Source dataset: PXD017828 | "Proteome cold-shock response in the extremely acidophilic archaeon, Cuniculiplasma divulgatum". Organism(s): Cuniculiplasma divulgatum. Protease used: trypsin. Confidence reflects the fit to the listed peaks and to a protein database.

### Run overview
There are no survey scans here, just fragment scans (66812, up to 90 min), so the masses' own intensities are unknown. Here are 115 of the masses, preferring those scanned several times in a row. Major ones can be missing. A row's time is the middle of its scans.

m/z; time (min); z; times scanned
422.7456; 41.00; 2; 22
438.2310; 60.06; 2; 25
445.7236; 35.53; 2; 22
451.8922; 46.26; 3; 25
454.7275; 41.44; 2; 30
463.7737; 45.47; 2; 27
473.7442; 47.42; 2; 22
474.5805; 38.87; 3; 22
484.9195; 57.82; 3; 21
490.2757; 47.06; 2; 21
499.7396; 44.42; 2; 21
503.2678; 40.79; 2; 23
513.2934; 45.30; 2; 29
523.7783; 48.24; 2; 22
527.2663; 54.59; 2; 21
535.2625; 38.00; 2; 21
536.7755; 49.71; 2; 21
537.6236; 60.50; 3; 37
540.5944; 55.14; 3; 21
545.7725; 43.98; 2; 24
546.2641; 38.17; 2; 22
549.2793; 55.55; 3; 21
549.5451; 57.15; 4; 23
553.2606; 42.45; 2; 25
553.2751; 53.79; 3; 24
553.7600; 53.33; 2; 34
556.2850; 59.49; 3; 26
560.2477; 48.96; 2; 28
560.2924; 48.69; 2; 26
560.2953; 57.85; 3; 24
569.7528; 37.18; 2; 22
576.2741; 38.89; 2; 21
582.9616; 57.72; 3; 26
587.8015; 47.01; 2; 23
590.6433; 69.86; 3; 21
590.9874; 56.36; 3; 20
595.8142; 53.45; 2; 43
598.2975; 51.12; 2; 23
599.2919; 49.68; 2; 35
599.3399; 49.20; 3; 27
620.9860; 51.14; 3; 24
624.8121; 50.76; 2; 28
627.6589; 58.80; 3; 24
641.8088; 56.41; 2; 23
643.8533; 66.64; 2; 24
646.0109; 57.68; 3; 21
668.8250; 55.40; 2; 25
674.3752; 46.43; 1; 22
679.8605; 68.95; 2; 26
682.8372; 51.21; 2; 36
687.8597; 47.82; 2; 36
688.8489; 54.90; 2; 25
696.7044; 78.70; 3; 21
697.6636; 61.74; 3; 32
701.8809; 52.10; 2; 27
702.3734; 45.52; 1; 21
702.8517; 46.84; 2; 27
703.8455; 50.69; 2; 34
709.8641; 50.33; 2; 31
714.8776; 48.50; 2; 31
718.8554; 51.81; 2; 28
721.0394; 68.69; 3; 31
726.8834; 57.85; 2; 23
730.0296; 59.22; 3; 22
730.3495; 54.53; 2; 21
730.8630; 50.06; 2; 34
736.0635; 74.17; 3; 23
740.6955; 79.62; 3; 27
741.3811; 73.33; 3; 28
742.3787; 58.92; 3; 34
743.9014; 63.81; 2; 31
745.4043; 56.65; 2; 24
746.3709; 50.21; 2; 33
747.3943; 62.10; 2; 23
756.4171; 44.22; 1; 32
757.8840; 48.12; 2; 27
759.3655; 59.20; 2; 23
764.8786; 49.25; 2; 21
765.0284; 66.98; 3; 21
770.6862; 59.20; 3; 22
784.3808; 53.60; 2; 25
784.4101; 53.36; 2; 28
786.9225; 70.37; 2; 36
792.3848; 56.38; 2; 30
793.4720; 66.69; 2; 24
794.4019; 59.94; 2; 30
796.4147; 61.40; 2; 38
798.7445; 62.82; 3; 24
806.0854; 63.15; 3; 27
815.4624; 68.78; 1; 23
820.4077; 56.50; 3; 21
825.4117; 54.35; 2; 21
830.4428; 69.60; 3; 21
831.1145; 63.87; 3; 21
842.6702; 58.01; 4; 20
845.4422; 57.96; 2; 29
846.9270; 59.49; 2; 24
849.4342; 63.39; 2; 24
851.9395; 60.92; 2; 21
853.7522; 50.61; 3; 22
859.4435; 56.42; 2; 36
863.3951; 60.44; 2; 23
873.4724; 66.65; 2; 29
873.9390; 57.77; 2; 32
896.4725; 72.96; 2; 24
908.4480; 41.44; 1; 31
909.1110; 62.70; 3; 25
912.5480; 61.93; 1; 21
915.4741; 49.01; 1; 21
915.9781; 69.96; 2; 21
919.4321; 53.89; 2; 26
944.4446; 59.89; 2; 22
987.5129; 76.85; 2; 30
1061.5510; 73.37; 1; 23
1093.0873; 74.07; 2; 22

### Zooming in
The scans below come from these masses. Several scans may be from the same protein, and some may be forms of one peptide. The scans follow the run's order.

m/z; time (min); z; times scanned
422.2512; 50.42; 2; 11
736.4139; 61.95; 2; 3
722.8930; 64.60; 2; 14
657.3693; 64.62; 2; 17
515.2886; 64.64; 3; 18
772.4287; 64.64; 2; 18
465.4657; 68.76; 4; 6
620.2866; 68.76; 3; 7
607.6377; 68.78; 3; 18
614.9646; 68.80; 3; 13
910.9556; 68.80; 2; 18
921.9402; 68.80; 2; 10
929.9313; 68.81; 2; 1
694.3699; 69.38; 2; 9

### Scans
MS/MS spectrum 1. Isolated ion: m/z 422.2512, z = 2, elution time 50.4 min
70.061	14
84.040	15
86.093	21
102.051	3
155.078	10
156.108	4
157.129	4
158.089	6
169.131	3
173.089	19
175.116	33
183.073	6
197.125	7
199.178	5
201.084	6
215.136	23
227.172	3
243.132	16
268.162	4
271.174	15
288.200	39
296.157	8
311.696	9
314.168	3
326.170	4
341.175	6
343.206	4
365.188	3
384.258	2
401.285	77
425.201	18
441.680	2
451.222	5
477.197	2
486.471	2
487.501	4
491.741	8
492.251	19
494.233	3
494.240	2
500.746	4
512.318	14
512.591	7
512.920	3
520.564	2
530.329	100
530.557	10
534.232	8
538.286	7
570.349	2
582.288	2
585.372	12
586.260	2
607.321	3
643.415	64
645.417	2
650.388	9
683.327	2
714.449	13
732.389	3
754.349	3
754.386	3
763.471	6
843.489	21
Best hit: EALEILR 99%
Source protein: Glutamate dehydrogenase (CPM_1207, A0A1N5V2F4)
Identified fragments:
y(1)-NH3	158.089
a(2)	173.089
y(1)	175.116
b(2)-H2O	183.073
int(IL-CO)	199.178
b(2)	201.084
int(LE-CO)	215.136
int(IL)	227.172
int(LE)	243.132
y(2)-NH3	271.174
y(2)	288.200
b(3)-H2O	296.157
b(3)	314.168
y(3)-NH3	384.258
y(3)	401.285
b(4)-H2O	425.201
y(4)-H2O	512.318
y(4)	530.329
b(5)-H2O	538.286
y(5)	643.415
y(6)	714.449
precursor	843.489

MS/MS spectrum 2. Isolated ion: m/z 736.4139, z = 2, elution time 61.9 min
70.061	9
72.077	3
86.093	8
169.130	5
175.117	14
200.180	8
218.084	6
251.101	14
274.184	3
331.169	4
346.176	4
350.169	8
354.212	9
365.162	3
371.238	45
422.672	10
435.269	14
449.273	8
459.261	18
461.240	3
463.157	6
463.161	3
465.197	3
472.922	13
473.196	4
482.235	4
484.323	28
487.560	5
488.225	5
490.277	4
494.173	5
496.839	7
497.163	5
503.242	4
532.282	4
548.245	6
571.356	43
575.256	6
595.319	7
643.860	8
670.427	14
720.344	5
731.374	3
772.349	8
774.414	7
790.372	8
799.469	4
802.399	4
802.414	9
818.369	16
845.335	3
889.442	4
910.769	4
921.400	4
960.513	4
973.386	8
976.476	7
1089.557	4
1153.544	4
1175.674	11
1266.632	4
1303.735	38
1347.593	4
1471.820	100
Best hit: APQQILEVSLPVR + a sodium ion in place of a proton (+21.982 Da) (site open) 90%
Source protein: Glutamate dehydrogenase (CPM_1207, A0A1N5V2F4)
Identified fragments:
y(1)	175.117
y(2)	274.184
y(3)-NH3	354.212
y(3)	371.238
y(8)-NH3^2	459.261
y(4)	484.323
y(5)	571.356
y(11)-NH3^2	643.860
y(6)	670.427
a(7)	774.414
b(7)	802.414
y(10)	1175.674
y(11)	1303.735
precursor	1471.820

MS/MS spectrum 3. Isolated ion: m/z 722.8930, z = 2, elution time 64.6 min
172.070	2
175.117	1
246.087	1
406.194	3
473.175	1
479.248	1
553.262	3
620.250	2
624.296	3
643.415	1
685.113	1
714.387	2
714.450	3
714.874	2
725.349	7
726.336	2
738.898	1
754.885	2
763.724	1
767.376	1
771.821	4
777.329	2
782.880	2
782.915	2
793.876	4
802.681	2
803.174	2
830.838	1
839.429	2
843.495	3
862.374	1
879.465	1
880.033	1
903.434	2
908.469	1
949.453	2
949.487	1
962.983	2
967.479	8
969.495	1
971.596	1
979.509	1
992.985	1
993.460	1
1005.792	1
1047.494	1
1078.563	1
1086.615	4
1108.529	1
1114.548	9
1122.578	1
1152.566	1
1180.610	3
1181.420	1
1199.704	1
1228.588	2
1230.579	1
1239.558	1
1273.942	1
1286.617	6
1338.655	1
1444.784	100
Against scan 1, this peptide measures about 601.28 Da heavier. The peaks in common include that scan's y(1), y(5) and y(6).
Best hit: MNLDKEALEILR 90%
Source protein: Glutamate dehydrogenase (CPM_1207, A0A1N5V2F4)
Identified fragments:
y(1)	175.117
b(2)	246.087
y(5)	643.415
precursor-NH3^2	714.387
y(6)	714.450
y(7)	843.495
y(8)	971.596
y(9)	1086.615
y(10)	1199.704
precursor	1444.784

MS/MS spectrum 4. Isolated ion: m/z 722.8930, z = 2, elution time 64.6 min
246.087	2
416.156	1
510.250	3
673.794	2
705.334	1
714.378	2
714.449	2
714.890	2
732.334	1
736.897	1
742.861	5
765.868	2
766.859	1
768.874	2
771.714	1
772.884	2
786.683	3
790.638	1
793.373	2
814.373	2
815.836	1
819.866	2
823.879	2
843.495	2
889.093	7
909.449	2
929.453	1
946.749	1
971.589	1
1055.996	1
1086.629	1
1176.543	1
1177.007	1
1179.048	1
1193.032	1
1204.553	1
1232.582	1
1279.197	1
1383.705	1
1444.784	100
The same precursor as scan 3 and at about the same time. Recurring here: scan 3's b(2), y(6), y(7), y(8) and y(9).
Best hit: MNLDKEALEILR 80%
Source protein: Glutamate dehydrogenase (CPM_1207, A0A1N5V2F4), if the peptide is right
Identified fragments:
b(2)	246.087
precursor-NH3^2	714.378
y(6)	714.449
y(7)	843.495
y(8)	971.589
y(9)	1086.629
precursor	1444.784

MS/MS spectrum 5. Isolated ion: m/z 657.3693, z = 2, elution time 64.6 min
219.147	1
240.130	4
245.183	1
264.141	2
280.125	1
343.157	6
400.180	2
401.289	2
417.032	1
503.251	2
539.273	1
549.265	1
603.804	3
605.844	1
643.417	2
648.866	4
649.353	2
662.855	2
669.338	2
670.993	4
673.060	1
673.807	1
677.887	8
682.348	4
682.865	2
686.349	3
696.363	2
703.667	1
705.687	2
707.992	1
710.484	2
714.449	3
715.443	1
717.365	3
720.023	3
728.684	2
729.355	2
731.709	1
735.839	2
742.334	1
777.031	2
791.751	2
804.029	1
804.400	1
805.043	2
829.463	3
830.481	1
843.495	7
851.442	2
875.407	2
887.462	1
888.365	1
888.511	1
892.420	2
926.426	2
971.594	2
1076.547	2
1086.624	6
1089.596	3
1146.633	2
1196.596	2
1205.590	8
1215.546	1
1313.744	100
Compared with scan 3, this peptide measures about 131.05 Da lighter. Recurring here: scan 3's y(5), y(6), y(7), y(8) and y(9).
Best hit: NLDKEALEILR 75%
Source protein: Glutamate dehydrogenase (CPM_1207, A0A1N5V2F4), if the peptide is right
Identified fragments:
b(3)	343.157
y(3)	401.289
y(5)	643.417
precursor-NH3^2	648.866
y(6)	714.449
y(7)	843.495
y(8)	971.594
y(9)	1086.624
precursor	1313.744

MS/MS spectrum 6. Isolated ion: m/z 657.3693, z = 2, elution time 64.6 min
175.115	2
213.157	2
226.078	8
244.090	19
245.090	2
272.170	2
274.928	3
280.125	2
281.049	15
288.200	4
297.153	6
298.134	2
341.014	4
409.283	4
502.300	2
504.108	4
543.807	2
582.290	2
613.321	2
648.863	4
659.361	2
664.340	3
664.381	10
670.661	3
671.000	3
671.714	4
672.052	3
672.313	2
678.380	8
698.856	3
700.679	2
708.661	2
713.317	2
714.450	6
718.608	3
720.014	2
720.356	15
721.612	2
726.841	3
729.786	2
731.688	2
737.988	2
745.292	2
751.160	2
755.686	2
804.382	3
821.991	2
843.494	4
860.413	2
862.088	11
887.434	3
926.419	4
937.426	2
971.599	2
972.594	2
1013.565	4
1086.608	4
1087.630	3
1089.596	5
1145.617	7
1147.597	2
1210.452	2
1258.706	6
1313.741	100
Compared with scan 3, the neutral mass is about 131.05 Da lighter. Shared peaks include that scan's y(1), y(6), y(7), y(8) and y(9).
Best hit: NLDKEALEILR 70%
Source protein: Glutamate dehydrogenase (CPM_1207, A0A1N5V2F4), if the peptide is right
Identified fragments:
y(1)	175.115
y(2)	288.200
y(9)^2	543.807
b(5)-H2O	582.290
precursor-NH3^2	648.863
y(6)	714.450
y(7)	843.494
y(8)	971.599
y(8) isotope	972.594
y(9)	1086.608
precursor	1313.741

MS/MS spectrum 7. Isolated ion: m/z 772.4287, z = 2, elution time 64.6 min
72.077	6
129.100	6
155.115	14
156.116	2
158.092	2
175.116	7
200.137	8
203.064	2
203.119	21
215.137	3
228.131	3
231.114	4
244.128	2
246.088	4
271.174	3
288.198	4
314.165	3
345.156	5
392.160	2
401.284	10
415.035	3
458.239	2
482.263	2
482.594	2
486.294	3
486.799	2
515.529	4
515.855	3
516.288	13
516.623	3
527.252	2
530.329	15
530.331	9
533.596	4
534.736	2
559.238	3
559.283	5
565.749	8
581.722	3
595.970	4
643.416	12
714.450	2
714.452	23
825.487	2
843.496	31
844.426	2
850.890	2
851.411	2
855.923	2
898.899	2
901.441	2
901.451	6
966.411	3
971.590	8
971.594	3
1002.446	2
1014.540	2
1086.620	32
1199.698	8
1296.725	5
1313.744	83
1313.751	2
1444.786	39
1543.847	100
Compared with scan 3, the neutral mass is about 99.07 Da heavier. Shared peaks include that scan's y(1), y(5), y(6), y(7), y(8), y(9) and y(10). Shifted by that mass: that scan's b(2) to 345.156 (b(3) here).
Best hit: VMNLDKEALEILR 99%
Source protein: Glutamate dehydrogenase (CPM_1207, A0A1N5V2F4)
Identified fragments:
y(1)-NH3	158.092
y(1)	175.116
a(2)	203.119
b(2)	231.114
int(DK)	244.128
int(MN)	246.088
y(2)-NH3	271.174
y(2)	288.198
b(3)	345.156
y(3)	401.284
b(4)	458.239
y(8)^2	486.294
y(8)^2 isotope	486.799
y(4)	530.329
y(5)	643.416
y(6)	714.450
y(7)-H2O	825.487
y(7)	843.496
b(8)	901.441
y(8)	971.590
b(9)	1014.540
y(9)	1086.620
y(10)	1199.698
y(11)-NH3	1296.725
y(11)	1313.744
y(12)	1444.786
precursor	1543.847

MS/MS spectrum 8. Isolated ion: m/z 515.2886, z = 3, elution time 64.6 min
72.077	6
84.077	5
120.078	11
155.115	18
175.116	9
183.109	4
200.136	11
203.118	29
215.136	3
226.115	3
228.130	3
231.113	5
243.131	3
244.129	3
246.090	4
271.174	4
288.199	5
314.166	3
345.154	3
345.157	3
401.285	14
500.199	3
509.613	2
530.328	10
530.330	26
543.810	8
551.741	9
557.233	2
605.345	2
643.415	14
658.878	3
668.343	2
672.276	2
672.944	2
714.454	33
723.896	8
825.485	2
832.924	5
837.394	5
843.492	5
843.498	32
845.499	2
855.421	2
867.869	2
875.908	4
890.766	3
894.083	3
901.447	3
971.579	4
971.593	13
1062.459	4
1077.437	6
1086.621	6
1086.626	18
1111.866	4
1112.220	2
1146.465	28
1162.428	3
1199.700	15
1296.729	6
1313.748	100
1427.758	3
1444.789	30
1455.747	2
Same neutral mass as scan 7, at another charge and at about the same time. Shared peaks include scan 7's y(5), y(6), y(7), y(8), y(9), y(10), y(11) and y(12).
Best hit: VMNLDKEALEILR 99%
Source protein: Glutamate dehydrogenase (CPM_1207, A0A1N5V2F4)
Identified fragments:
y(1)	175.116
a(2)	203.118
b(2)	231.113
int(DK)	244.129
int(MN)	246.090
y(2)-NH3	271.174
y(2)	288.199
b(3)	345.157
y(3)	401.285
precursor-NH3^3	509.613
y(4)	530.330
y(9)^2	543.810
y(5)	643.415
y(6)	714.454
y(7)-H2O	825.485
y(7)	843.492
b(8)	901.447
y(8)	971.593
y(9)	1086.621
y(10)	1199.700
y(11)-NH3	1296.729
y(11)	1313.748
y(12)-NH3	1427.758
y(12)	1444.789

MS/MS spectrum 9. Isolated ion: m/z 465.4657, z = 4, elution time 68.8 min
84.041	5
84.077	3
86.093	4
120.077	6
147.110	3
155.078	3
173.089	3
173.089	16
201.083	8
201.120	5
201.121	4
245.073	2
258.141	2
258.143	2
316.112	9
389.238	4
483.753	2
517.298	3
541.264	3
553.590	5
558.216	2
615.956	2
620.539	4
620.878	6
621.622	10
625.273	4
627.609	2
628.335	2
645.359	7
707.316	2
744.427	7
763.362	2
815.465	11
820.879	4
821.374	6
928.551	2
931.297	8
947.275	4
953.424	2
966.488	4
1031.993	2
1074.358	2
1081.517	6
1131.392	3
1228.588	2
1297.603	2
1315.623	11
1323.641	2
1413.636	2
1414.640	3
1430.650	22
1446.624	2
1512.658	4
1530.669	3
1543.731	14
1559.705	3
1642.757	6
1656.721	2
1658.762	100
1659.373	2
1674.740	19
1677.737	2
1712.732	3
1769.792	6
Best hit: AEDLDSFDIAVQQLEK with a potassium ion in place of a proton (+37.956 Da); the site is not settled 90%
Source protein: Glutamate dehydrogenase (CPM_1207, A0A1N5V2F4)
Identified fragments:
a(2)	173.089
b(2)	201.083
int(ED)	245.073
y(2)-H2O	258.143
b(3)	316.112
y(3)	389.238
y(4)	517.298
y(9)^2	541.264
y(5)-NH3	628.335
y(5)	645.359
y(12)-NH3^2	707.316
y(6)	744.427
y(13)-H2O^2	763.362
y(7)	815.465
y(14)-H2O^2	820.879
y(14)-NH3^2	821.374
y(8)	928.551
b(8)	931.297
y(9)	1081.517
y(10)	1228.588
y(11)-H2O	1297.603
y(11)	1315.623
y(12)-NH3	1413.636
y(12)	1430.650
y(13)	1543.731
y(14)	1658.762
b(15)	1712.732
y(15)-H2O	1769.792

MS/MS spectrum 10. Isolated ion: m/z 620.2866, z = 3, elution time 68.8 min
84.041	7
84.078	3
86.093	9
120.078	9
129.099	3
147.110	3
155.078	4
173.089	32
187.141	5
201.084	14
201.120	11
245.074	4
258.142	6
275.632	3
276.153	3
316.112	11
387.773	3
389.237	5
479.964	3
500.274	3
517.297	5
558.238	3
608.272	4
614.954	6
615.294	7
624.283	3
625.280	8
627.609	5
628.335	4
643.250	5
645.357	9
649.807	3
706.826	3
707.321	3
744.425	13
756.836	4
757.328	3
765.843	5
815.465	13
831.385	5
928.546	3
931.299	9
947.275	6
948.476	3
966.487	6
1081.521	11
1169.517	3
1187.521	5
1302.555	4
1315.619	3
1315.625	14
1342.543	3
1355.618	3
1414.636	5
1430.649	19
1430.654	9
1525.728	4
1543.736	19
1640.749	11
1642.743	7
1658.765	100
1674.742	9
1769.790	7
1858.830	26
The same neutral mass as scan 9, in a different charge state and at about the same time. The peaks in common include scan 9's y(6), y(7), y(8), y(9), y(11), y(12), y(13) and y(14).
Best hit: AEDLDSFDIAVQQLEK with a potassium ion in place of a proton (+37.956 Da); the site is not settled 90%
Source protein: Glutamate dehydrogenase (CPM_1207, A0A1N5V2F4)
Identified fragments:
a(2)	173.089
b(2)	201.084
int(ED)	245.074
y(2)-H2O	258.142
y(2)	276.153
b(3)	316.112
y(3)	389.237
y(4)-NH3	500.274
y(4)	517.297
y(5)-NH3	628.335
y(5)	645.357
y(11)-NH3^2	649.807
y(12)-H2O^2	706.826
y(12)-NH3^2	707.321
y(6)	744.425
y(7)	815.465
y(8)	928.546
b(8)	931.299
y(9)	1081.521
y(11)	1315.625
b(12)	1342.543
y(12)	1430.654
y(13)-H2O	1525.728
y(13)	1543.736
y(14)-H2O	1640.749
y(14)	1658.765
y(15)-H2O	1769.790
precursor	1858.830

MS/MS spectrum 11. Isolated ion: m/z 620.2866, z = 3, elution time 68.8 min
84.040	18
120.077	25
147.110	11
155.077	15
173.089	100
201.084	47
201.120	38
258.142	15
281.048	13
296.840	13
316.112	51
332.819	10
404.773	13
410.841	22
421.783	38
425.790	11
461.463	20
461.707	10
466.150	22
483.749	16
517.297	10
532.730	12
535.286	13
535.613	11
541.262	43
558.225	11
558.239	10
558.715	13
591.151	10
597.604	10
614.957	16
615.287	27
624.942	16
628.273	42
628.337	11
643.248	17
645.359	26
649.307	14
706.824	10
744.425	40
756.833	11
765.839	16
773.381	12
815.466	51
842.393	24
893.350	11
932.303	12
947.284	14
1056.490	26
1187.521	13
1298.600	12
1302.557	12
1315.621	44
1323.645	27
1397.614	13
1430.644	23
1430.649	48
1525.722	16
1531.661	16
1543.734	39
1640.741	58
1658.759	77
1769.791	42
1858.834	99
Same neutral mass and time as scan 9, whose y(5), y(6), y(7), y(9)^2, y(11), y(12), y(13) and y(14) are here too. So it is probably the same peptide, although on its own this scan gives no match.
Best hit: no confident match

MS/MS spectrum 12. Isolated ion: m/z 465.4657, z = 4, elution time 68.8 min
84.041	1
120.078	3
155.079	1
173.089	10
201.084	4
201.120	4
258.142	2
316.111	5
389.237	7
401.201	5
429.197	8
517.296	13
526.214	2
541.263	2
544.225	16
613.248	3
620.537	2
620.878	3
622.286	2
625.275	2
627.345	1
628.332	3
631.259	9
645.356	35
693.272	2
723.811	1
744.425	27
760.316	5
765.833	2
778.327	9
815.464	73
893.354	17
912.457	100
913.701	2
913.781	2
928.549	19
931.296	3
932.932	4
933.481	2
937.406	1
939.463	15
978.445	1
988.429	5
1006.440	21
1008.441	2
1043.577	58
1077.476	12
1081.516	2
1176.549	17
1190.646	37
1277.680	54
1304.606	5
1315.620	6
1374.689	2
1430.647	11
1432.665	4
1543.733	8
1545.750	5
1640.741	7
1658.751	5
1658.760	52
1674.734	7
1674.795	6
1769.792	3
The same precursor as scan 9 and at about the same time. The peaks in common include that scan's y(7), y(8), y(9), y(9)^2, y(11), y(12), y(13) and y(14).
Best hit: AEDLDSFDIAVQQLEK + a potassium ion in place of a proton (+37.956 Da) (site open) 90%
Source protein: Glutamate dehydrogenase (CPM_1207, A0A1N5V2F4)
Identified fragments:
imm. F	120.078
a(2)	173.089
b(2)	201.084
y(2)-H2O	258.142
b(3)	316.111
y(3)	389.237
a(4)	401.201
b(4)	429.197
y(4)	517.296
b(5)-H2O	526.214
y(9)^2	541.263
b(5)	544.225
b(6)-H2O	613.248
y(5)-H2O	627.345
y(5)-NH3	628.332
b(6)	631.259
y(5)	645.356
y(6)	744.425
b(7)-H2O	760.316
b(7)	778.327
y(7)	815.464
y(8)	928.549
b(8)	931.296
y(9)	1081.516
y(11)	1315.620
y(12)	1430.647
y(13)	1543.733
y(14)-H2O	1640.741
y(14)	1658.760
y(15)-H2O	1769.792

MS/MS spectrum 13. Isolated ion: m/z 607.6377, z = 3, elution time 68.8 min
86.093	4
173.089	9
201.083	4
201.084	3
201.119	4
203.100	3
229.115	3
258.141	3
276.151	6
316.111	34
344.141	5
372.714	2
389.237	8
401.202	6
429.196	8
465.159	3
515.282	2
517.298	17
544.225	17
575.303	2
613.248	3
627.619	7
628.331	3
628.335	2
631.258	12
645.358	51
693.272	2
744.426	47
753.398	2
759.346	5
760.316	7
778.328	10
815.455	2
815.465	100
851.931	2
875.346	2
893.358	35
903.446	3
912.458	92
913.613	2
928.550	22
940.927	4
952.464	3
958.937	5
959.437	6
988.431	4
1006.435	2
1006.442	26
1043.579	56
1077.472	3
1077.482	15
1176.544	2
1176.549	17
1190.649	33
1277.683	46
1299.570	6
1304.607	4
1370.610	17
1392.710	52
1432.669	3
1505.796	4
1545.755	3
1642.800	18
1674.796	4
Compared with scan 9, the neutral mass is about 37.94 Da lighter. Recurring here: scan 9's b(2), b(3), y(3), y(4), y(5), y(6), y(7) and y(8). Moved by the same mass: that scan's b(8) to 893.358, b(15) to 1674.796, y(9) to 1043.579, y(10) to 1190.649, y(11) to 1277.683.
Best hit: AEDLDSFDIAVQQLEK 99%
Source protein: Glutamate dehydrogenase (CPM_1207, A0A1N5V2F4)
Identified fragments:
a(2)	173.089
b(2)	201.084
y(2)-H2O	258.141
y(2)	276.151
b(3)	316.111
y(6)^2	372.714
y(3)	389.237
a(4)	401.202
b(4)	429.196
y(4)	517.298
b(5)	544.225
b(6)-H2O	613.248
y(5)-NH3	628.331
b(6)	631.258
y(5)	645.358
y(6)	744.426
y(13)^2	753.398
b(7)-H2O	760.316
b(7)	778.328
y(7)	815.465
b(8)-H2O	875.346
b(8)	893.358
y(8)	928.550
b(9)-H2O	988.431
b(9)	1006.435
y(9)	1043.579
b(10)	1077.472
b(11)	1176.544
y(10)	1190.649
y(11)	1277.683
b(12)	1304.607
y(12)	1392.710
b(13)	1432.669
y(13)	1505.796
b(14)	1545.755
b(15)	1674.796

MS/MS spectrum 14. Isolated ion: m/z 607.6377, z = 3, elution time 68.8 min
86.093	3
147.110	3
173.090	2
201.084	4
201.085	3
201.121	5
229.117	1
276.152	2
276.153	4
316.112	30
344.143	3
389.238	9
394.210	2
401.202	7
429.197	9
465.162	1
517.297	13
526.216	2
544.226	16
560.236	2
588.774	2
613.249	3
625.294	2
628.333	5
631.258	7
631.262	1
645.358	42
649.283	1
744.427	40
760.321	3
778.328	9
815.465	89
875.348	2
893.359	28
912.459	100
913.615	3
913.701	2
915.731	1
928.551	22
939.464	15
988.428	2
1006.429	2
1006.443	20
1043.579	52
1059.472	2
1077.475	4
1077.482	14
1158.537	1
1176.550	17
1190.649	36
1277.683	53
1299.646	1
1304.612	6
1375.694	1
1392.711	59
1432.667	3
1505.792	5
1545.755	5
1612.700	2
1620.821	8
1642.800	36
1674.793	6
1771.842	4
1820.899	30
The same precursor as scan 13 and at about the same time. The peaks in common include that scan's y(6), y(7), y(8), y(9), y(10), y(11), y(12) and y(13).
Best hit: AEDLDSFDIAVQQLEK 99%
Source protein: Glutamate dehydrogenase (CPM_1207, A0A1N5V2F4)
Identified fragments:
y(1)	147.110
a(2)	173.090
b(2)	201.085
y(2)	276.153
b(3)	316.112
y(3)	389.238
a(4)	401.202
b(4)	429.197
int(DSFD)	465.162
y(4)	517.297
b(5)-H2O	526.216
b(5)	544.226
b(6)-H2O	613.249
y(5)-NH3	628.333
b(6)	631.258
y(5)	645.358
y(6)	744.427
b(7)-H2O	760.321
b(7)	778.328
y(7)	815.465
b(8)-H2O	875.348
b(8)	893.359
y(8)	928.551
b(9)-H2O	988.428
b(9)	1006.443
y(9)	1043.579
b(10)-H2O	1059.472
b(10)	1077.475
b(11)-H2O	1158.537
b(11)	1176.550
y(10)	1190.649
y(11)	1277.683
b(12)	1304.612
y(12)-NH3	1375.694
y(12)	1392.711
b(13)	1432.667
y(13)	1505.792
b(14)	1545.755
y(14)	1620.821
b(15)	1674.793
precursor	1820.899

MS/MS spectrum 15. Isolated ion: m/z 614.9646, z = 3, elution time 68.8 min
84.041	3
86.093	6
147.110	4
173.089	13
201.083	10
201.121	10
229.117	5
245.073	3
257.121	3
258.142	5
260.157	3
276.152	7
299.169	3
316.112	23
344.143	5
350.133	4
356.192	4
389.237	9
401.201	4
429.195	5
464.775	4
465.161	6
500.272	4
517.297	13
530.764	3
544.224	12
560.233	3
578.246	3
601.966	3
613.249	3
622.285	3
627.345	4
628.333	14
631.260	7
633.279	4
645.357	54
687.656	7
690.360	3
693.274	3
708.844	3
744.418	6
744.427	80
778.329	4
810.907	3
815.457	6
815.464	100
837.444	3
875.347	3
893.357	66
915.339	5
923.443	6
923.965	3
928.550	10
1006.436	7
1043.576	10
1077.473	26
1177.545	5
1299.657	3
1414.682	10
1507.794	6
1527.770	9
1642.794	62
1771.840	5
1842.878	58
Relative to scan 13, this peptide measures about 21.98 Da heavier. Recurring here: scan 13's b(7), y(2), y(3), y(4), y(5), y(6), y(7) and y(8). Shifted by that mass: scan 13's b(8) to 915.339, y(11) to 1299.657, y(12) to 1414.682, y(13) to 1527.770.
Best hit: AEDLDSFDIAVQQLEK with a sodium ion in place of a proton (+21.982 Da); the site is not settled 90%
Source protein: Glutamate dehydrogenase (CPM_1207, A0A1N5V2F4)
Identified fragments:
a(2)	173.089
b(2)	201.083
int(DL)	229.117
y(2)-H2O	258.142
y(2)	276.152
int(AVQ)	299.169
b(3)	316.112
int(DLD)	344.143
int(DSF)	350.133
int(VQQ)	356.192
y(3)	389.237
a(4)	401.201
b(4)	429.195
y(8)^2	464.775
y(4)-NH3	500.272
y(4)	517.297
b(5)	544.224
b(6)-H2O	613.249
y(5)-H2O	627.345
y(5)-NH3	628.333
b(6)	631.260
y(5)	645.357
y(6)	744.427
b(7)	778.329
y(7)	815.464
b(8)	915.339
y(8)	928.550
y(11)	1299.657
y(12)	1414.682
y(13)	1527.770
y(14)	1642.794
y(15)	1771.840
precursor	1842.878

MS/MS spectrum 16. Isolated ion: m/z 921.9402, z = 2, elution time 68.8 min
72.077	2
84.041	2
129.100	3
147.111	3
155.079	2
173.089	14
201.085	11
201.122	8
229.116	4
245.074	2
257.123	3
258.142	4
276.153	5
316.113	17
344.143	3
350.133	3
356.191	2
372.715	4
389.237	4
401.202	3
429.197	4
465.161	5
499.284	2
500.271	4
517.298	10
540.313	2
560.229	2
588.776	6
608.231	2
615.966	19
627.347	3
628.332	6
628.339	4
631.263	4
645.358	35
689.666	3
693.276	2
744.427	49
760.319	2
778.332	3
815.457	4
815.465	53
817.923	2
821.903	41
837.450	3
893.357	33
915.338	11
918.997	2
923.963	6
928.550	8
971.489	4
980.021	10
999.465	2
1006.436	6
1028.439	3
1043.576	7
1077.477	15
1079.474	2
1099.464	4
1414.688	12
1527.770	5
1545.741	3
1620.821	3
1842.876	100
Same neutral mass as scan 15, at another charge and at about the same time. Recurring here: that scan's y(3), y(4), y(5), y(6), y(7), y(8), y(12) and y(13).
Best hit: AEDLDSFDIAVQQLEK, carrying a sodium ion in place of a proton (+21.982 Da) at an undetermined site 90%
Source protein: Glutamate dehydrogenase (CPM_1207, A0A1N5V2F4)
Identified fragments:
y(1)	147.111
a(2)	173.089
b(2)	201.085
int(QQ)	257.123
y(2)-H2O	258.142
y(2)	276.153
b(3)	316.113
int(DLD)	344.143
int(DSF)	350.133
int(VQQ)	356.191
y(3)	389.237
a(4)	401.202
b(4)	429.197
y(4)-H2O	499.284
y(4)-NH3	500.271
y(4)	517.298
y(5)-H2O	627.347
y(5)-NH3	628.332
b(6)	631.263
y(5)	645.358
y(6)	744.427
b(7)-H2O	760.319
b(7)	778.332
y(7)	815.465
y(14)^2	821.903
b(8)	915.338
y(8)	928.550
b(10)	1099.464
y(12)	1414.688
y(13)	1527.770
precursor	1842.876

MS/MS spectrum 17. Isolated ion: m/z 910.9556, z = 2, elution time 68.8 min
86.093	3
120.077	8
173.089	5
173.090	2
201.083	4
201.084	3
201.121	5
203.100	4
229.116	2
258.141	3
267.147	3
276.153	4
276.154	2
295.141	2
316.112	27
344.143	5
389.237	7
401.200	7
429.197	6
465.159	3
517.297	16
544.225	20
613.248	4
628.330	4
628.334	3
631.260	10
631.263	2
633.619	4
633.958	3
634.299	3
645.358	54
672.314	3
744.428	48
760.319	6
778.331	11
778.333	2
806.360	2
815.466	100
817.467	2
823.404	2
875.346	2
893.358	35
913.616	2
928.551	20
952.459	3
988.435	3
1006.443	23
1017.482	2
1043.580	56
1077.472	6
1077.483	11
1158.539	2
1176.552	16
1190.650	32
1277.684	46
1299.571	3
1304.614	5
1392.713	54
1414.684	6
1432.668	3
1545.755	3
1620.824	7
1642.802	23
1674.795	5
The same neutral mass as scan 13, in a different charge state and at about the same time. The peaks in common include scan 13's y(5), y(6), y(7), y(8), y(9), y(10), y(11) and y(12).
Best hit: AEDLDSFDIAVQQLEK 90%
Source protein: Glutamate dehydrogenase (CPM_1207, A0A1N5V2F4)
Identified fragments:
a(2)	173.090
b(2)	201.084
y(2)	276.154
b(3)	316.112
y(3)	389.237
b(4)	429.197
y(4)	517.297
b(5)	544.225
b(6)-H2O	613.248
y(5)-NH3	628.330
b(6)	631.260
y(5)	645.358
y(6)	744.428
b(7)-H2O	760.319
b(7)	778.331
y(7)	815.466
b(8)-H2O	875.346
b(8)	893.358
y(8)	928.551
b(9)-H2O	988.435
b(9)	1006.443
y(9)	1043.580
b(10)	1077.472
b(11)-H2O	1158.539
b(11)	1176.552
y(10)	1190.650
y(11)	1277.684
b(12)	1304.614
y(12)	1392.713
b(13)	1432.668
b(14)	1545.755
y(14)	1620.824
b(15)	1674.795

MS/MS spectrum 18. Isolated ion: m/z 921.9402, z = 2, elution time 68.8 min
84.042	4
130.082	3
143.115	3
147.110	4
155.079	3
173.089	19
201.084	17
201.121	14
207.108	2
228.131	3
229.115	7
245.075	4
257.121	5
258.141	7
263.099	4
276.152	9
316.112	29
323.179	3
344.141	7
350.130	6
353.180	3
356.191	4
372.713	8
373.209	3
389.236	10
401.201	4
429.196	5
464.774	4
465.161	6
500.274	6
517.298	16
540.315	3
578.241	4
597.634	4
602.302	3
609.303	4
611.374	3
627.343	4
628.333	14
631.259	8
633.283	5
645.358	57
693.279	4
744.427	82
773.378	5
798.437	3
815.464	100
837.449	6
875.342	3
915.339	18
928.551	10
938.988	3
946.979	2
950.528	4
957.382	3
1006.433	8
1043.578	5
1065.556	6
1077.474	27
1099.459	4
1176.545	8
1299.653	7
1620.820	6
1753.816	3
Same precursor as scan 16 and at about the same time. The peaks in common include scan 16's b(10), y(2), y(3), y(4), y(5), y(6), y(7) and y(8).
Best hit: AEDLDSFDIAVQQLEK with a sodium ion in place of a proton (+21.982 Da) (unlocalised) 90%
Source protein: Glutamate dehydrogenase (CPM_1207, A0A1N5V2F4)
Identified fragments:
a(2)	173.089
b(2)	201.084
int(ED)	245.075
y(2)-H2O	258.141
y(2)	276.152
b(3)	316.112
int(VQQ)	356.191
y(3)	389.236
a(4)	401.201
b(4)	429.196
y(8)^2	464.774
y(4)-NH3	500.274
y(4)	517.298
y(5)-H2O	627.343
y(5)-NH3	628.333
b(6)	631.259
y(5)	645.358
y(6)	744.427
y(7)-NH3	798.437
y(7)	815.464
b(8)	915.339
y(8)	928.551
y(9)	1065.556
b(10)	1099.459
y(11)	1299.653
y(15)-H2O	1753.816

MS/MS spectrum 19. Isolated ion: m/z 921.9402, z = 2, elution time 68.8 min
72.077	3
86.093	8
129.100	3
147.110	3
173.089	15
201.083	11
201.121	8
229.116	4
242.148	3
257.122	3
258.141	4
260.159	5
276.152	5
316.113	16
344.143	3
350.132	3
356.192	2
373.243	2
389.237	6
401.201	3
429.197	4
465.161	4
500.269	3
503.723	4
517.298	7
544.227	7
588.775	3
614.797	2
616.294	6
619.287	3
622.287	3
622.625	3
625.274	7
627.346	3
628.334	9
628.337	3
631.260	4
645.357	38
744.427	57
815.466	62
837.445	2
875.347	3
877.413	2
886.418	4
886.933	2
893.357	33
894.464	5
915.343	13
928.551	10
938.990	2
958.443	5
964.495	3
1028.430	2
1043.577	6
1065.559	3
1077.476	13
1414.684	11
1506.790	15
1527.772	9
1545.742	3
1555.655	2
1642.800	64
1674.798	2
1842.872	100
Best hit: none found

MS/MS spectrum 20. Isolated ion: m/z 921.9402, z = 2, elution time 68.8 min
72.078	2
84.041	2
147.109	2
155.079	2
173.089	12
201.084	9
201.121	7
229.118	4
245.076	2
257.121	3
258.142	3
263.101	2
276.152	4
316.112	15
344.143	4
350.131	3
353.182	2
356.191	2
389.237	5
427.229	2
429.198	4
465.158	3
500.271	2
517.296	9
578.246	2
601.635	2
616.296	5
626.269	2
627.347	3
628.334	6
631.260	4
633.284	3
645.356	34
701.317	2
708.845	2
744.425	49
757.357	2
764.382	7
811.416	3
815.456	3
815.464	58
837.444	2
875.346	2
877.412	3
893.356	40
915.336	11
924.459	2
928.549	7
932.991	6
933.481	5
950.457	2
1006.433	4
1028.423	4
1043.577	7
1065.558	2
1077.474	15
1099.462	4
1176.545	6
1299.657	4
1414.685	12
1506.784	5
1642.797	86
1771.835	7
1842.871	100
Best hit: no peptide assigned

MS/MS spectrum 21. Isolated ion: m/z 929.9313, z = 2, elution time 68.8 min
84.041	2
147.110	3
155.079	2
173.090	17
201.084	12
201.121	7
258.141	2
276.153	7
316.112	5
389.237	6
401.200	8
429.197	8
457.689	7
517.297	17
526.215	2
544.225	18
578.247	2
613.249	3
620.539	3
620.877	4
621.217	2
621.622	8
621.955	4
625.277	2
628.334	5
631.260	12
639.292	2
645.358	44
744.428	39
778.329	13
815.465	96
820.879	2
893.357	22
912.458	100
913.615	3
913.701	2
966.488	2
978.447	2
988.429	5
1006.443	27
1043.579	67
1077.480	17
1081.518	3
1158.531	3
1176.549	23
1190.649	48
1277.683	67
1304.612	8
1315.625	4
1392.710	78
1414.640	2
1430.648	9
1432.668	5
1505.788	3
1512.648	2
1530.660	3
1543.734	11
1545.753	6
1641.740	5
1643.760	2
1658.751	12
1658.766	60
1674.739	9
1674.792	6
Same neutral mass as scan 10, at another charge and at about the same time. A modification may sit on another residue here, which would move the fragments between the two sites. The peaks in common include that scan's b(2), b(3), y(9), y(11), y(12), y(13) and y(14).
Best hit: AEDLDSFDIAVQQLEK and a potassium ion in place of a proton (+37.956 Da), position not fixed by the fragments 90%
Source protein: Glutamate dehydrogenase (CPM_1207, A0A1N5V2F4)
Identified fragments:
y(1)	147.110
a(2)	173.090
b(2)	201.084
b(3)	316.112
a(4)	401.200
b(4)	429.197
b(5)-H2O	526.215
b(5)	544.225
b(6)-H2O	613.249
b(6)	631.260
b(7)	778.329
y(14)-H2O^2	820.879
b(8)	893.357
y(8)	966.488
a(9)	978.447
b(9)-H2O	988.429
b(9)	1006.443
b(10)	1077.480
y(9)	1081.518
b(11)-H2O	1158.531
b(11)	1176.549
b(12)	1304.612
y(11)	1315.625
b(13)-H2O	1414.640
y(12)	1430.648
b(13)	1432.668
y(13)	1543.734
b(14)	1545.753
y(14)-NH3	1641.740
y(14)	1658.766

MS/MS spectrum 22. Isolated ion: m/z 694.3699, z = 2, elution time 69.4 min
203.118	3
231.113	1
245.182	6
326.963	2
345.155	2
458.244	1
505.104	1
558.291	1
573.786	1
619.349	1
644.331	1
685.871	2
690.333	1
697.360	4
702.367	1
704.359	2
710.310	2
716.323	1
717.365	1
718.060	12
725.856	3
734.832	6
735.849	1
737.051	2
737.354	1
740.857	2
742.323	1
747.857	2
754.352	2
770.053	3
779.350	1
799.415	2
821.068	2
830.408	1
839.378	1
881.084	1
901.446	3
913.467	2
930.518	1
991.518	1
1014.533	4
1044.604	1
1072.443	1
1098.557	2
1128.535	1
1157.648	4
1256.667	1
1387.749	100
Relative to scan 7, this peptide measures about 156.12 Da lighter. Shared peaks include scan 7's b(2), b(3), b(4), b(8) and b(9). Moved by the same mass: scan 7's y(9) to 930.518 (y(8) here), y(11) to 1157.648 (y(10) here).
Best hit: VMNLDKEALEIL 90%
Source protein: Glutamate dehydrogenase (CPM_1207, A0A1N5V2F4)
Identified fragments:
a(2)	203.118
b(2)	231.113
y(2)	245.182
b(3)	345.155
b(4)	458.244
precursor-NH3^2	685.871
b(7)	830.408
b(8)	901.446
y(8)	930.518
b(9)	1014.533
y(10)	1157.648
b(11)	1256.667
precursor	1387.749

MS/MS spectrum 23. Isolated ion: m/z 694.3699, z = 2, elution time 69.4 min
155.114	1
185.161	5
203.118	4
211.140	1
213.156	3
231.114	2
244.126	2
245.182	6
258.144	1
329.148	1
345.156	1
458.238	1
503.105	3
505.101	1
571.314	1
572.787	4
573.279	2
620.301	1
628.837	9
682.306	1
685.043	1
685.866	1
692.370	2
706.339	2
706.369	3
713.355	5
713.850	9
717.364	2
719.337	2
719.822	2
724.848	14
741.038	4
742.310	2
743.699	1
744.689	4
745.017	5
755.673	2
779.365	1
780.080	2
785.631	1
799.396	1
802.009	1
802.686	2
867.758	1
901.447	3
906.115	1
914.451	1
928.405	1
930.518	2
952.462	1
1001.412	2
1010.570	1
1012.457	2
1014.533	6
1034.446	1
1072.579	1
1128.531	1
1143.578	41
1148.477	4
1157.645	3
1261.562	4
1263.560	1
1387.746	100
Same precursor as scan 22 and at about the same time. Recurring here: that scan's b(2), b(3), b(4), b(8), b(9), y(2), y(8) and y(10).
Best hit: VMNLDKEALEIL 90%
Source protein: Glutamate dehydrogenase (CPM_1207, A0A1N5V2F4)
Identified fragments:
a(2)	203.118
b(2)	231.114
y(2)	245.182
b(3)	345.156
b(4)	458.238
b(5)	573.279
b(11)^2	628.837
precursor-NH3^2	685.866
b(8)	901.447
y(8)	930.518
b(9)	1014.533
b(10)	1143.578
y(10)	1157.645
precursor	1387.746

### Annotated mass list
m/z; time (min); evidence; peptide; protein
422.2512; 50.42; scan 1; EALEILR; Glutamate dehydrogenase (A0A1N5V2F4)
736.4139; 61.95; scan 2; APQQILEVSLPVR with a sodium ion in place of a proton (+21.982 Da) (unlocalised); Glutamate dehydrogenase (A0A1N5V2F4)
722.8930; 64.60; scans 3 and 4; MNLDKEALEILR; Glutamate dehydrogenase (A0A1N5V2F4)
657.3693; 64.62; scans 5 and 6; NLDKEALEILR (uncertain); Glutamate dehydrogenase (A0A1N5V2F4), if the peptide is right
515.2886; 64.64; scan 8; VMNLDKEALEILR; Glutamate dehydrogenase (A0A1N5V2F4)
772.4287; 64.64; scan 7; VMNLDKEALEILR; Glutamate dehydrogenase (A0A1N5V2F4)
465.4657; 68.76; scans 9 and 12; AEDLDSFDIAVQQLEK with a potassium ion in place of a proton (+37.956 Da); the site is not settled; Glutamate dehydrogenase (A0A1N5V2F4)
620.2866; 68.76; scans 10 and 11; AEDLDSFDIAVQQLEK plus a potassium ion in place of a proton (+37.956 Da), site not determined; Glutamate dehydrogenase (A0A1N5V2F4)
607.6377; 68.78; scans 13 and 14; AEDLDSFDIAVQQLEK; Glutamate dehydrogenase (A0A1N5V2F4)
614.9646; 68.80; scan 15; AEDLDSFDIAVQQLEK and a sodium ion in place of a proton (+21.982 Da), position not fixed by the fragments; Glutamate dehydrogenase (A0A1N5V2F4)
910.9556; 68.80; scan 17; AEDLDSFDIAVQQLEK; Glutamate dehydrogenase (A0A1N5V2F4)
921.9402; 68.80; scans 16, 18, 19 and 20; AEDLDSFDIAVQQLEK and a sodium ion in place of a proton (+21.982 Da), position not fixed by the fragments; Glutamate dehydrogenase (A0A1N5V2F4)
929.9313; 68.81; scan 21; AEDLDSFDIAVQQLEK and a potassium ion in place of a proton (+37.956 Da), position not fixed by the fragments; Glutamate dehydrogenase (A0A1N5V2F4)
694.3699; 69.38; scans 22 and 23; VMNLDKEALEIL; Glutamate dehydrogenase (A0A1N5V2F4)

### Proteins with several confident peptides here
- Scans 1, 2, 3, 7, 8, 9, 10, 12, 13, 14, 15, 16, 17, 18, 21, 22 and 23: 6 peptides of Glutamate dehydrogenase (CPM_1207, A0A1N5V2F4). These scans cover residues 2-17 and 21-46 of its 416 residues. Scans 4, 5 and 6 may belong here too.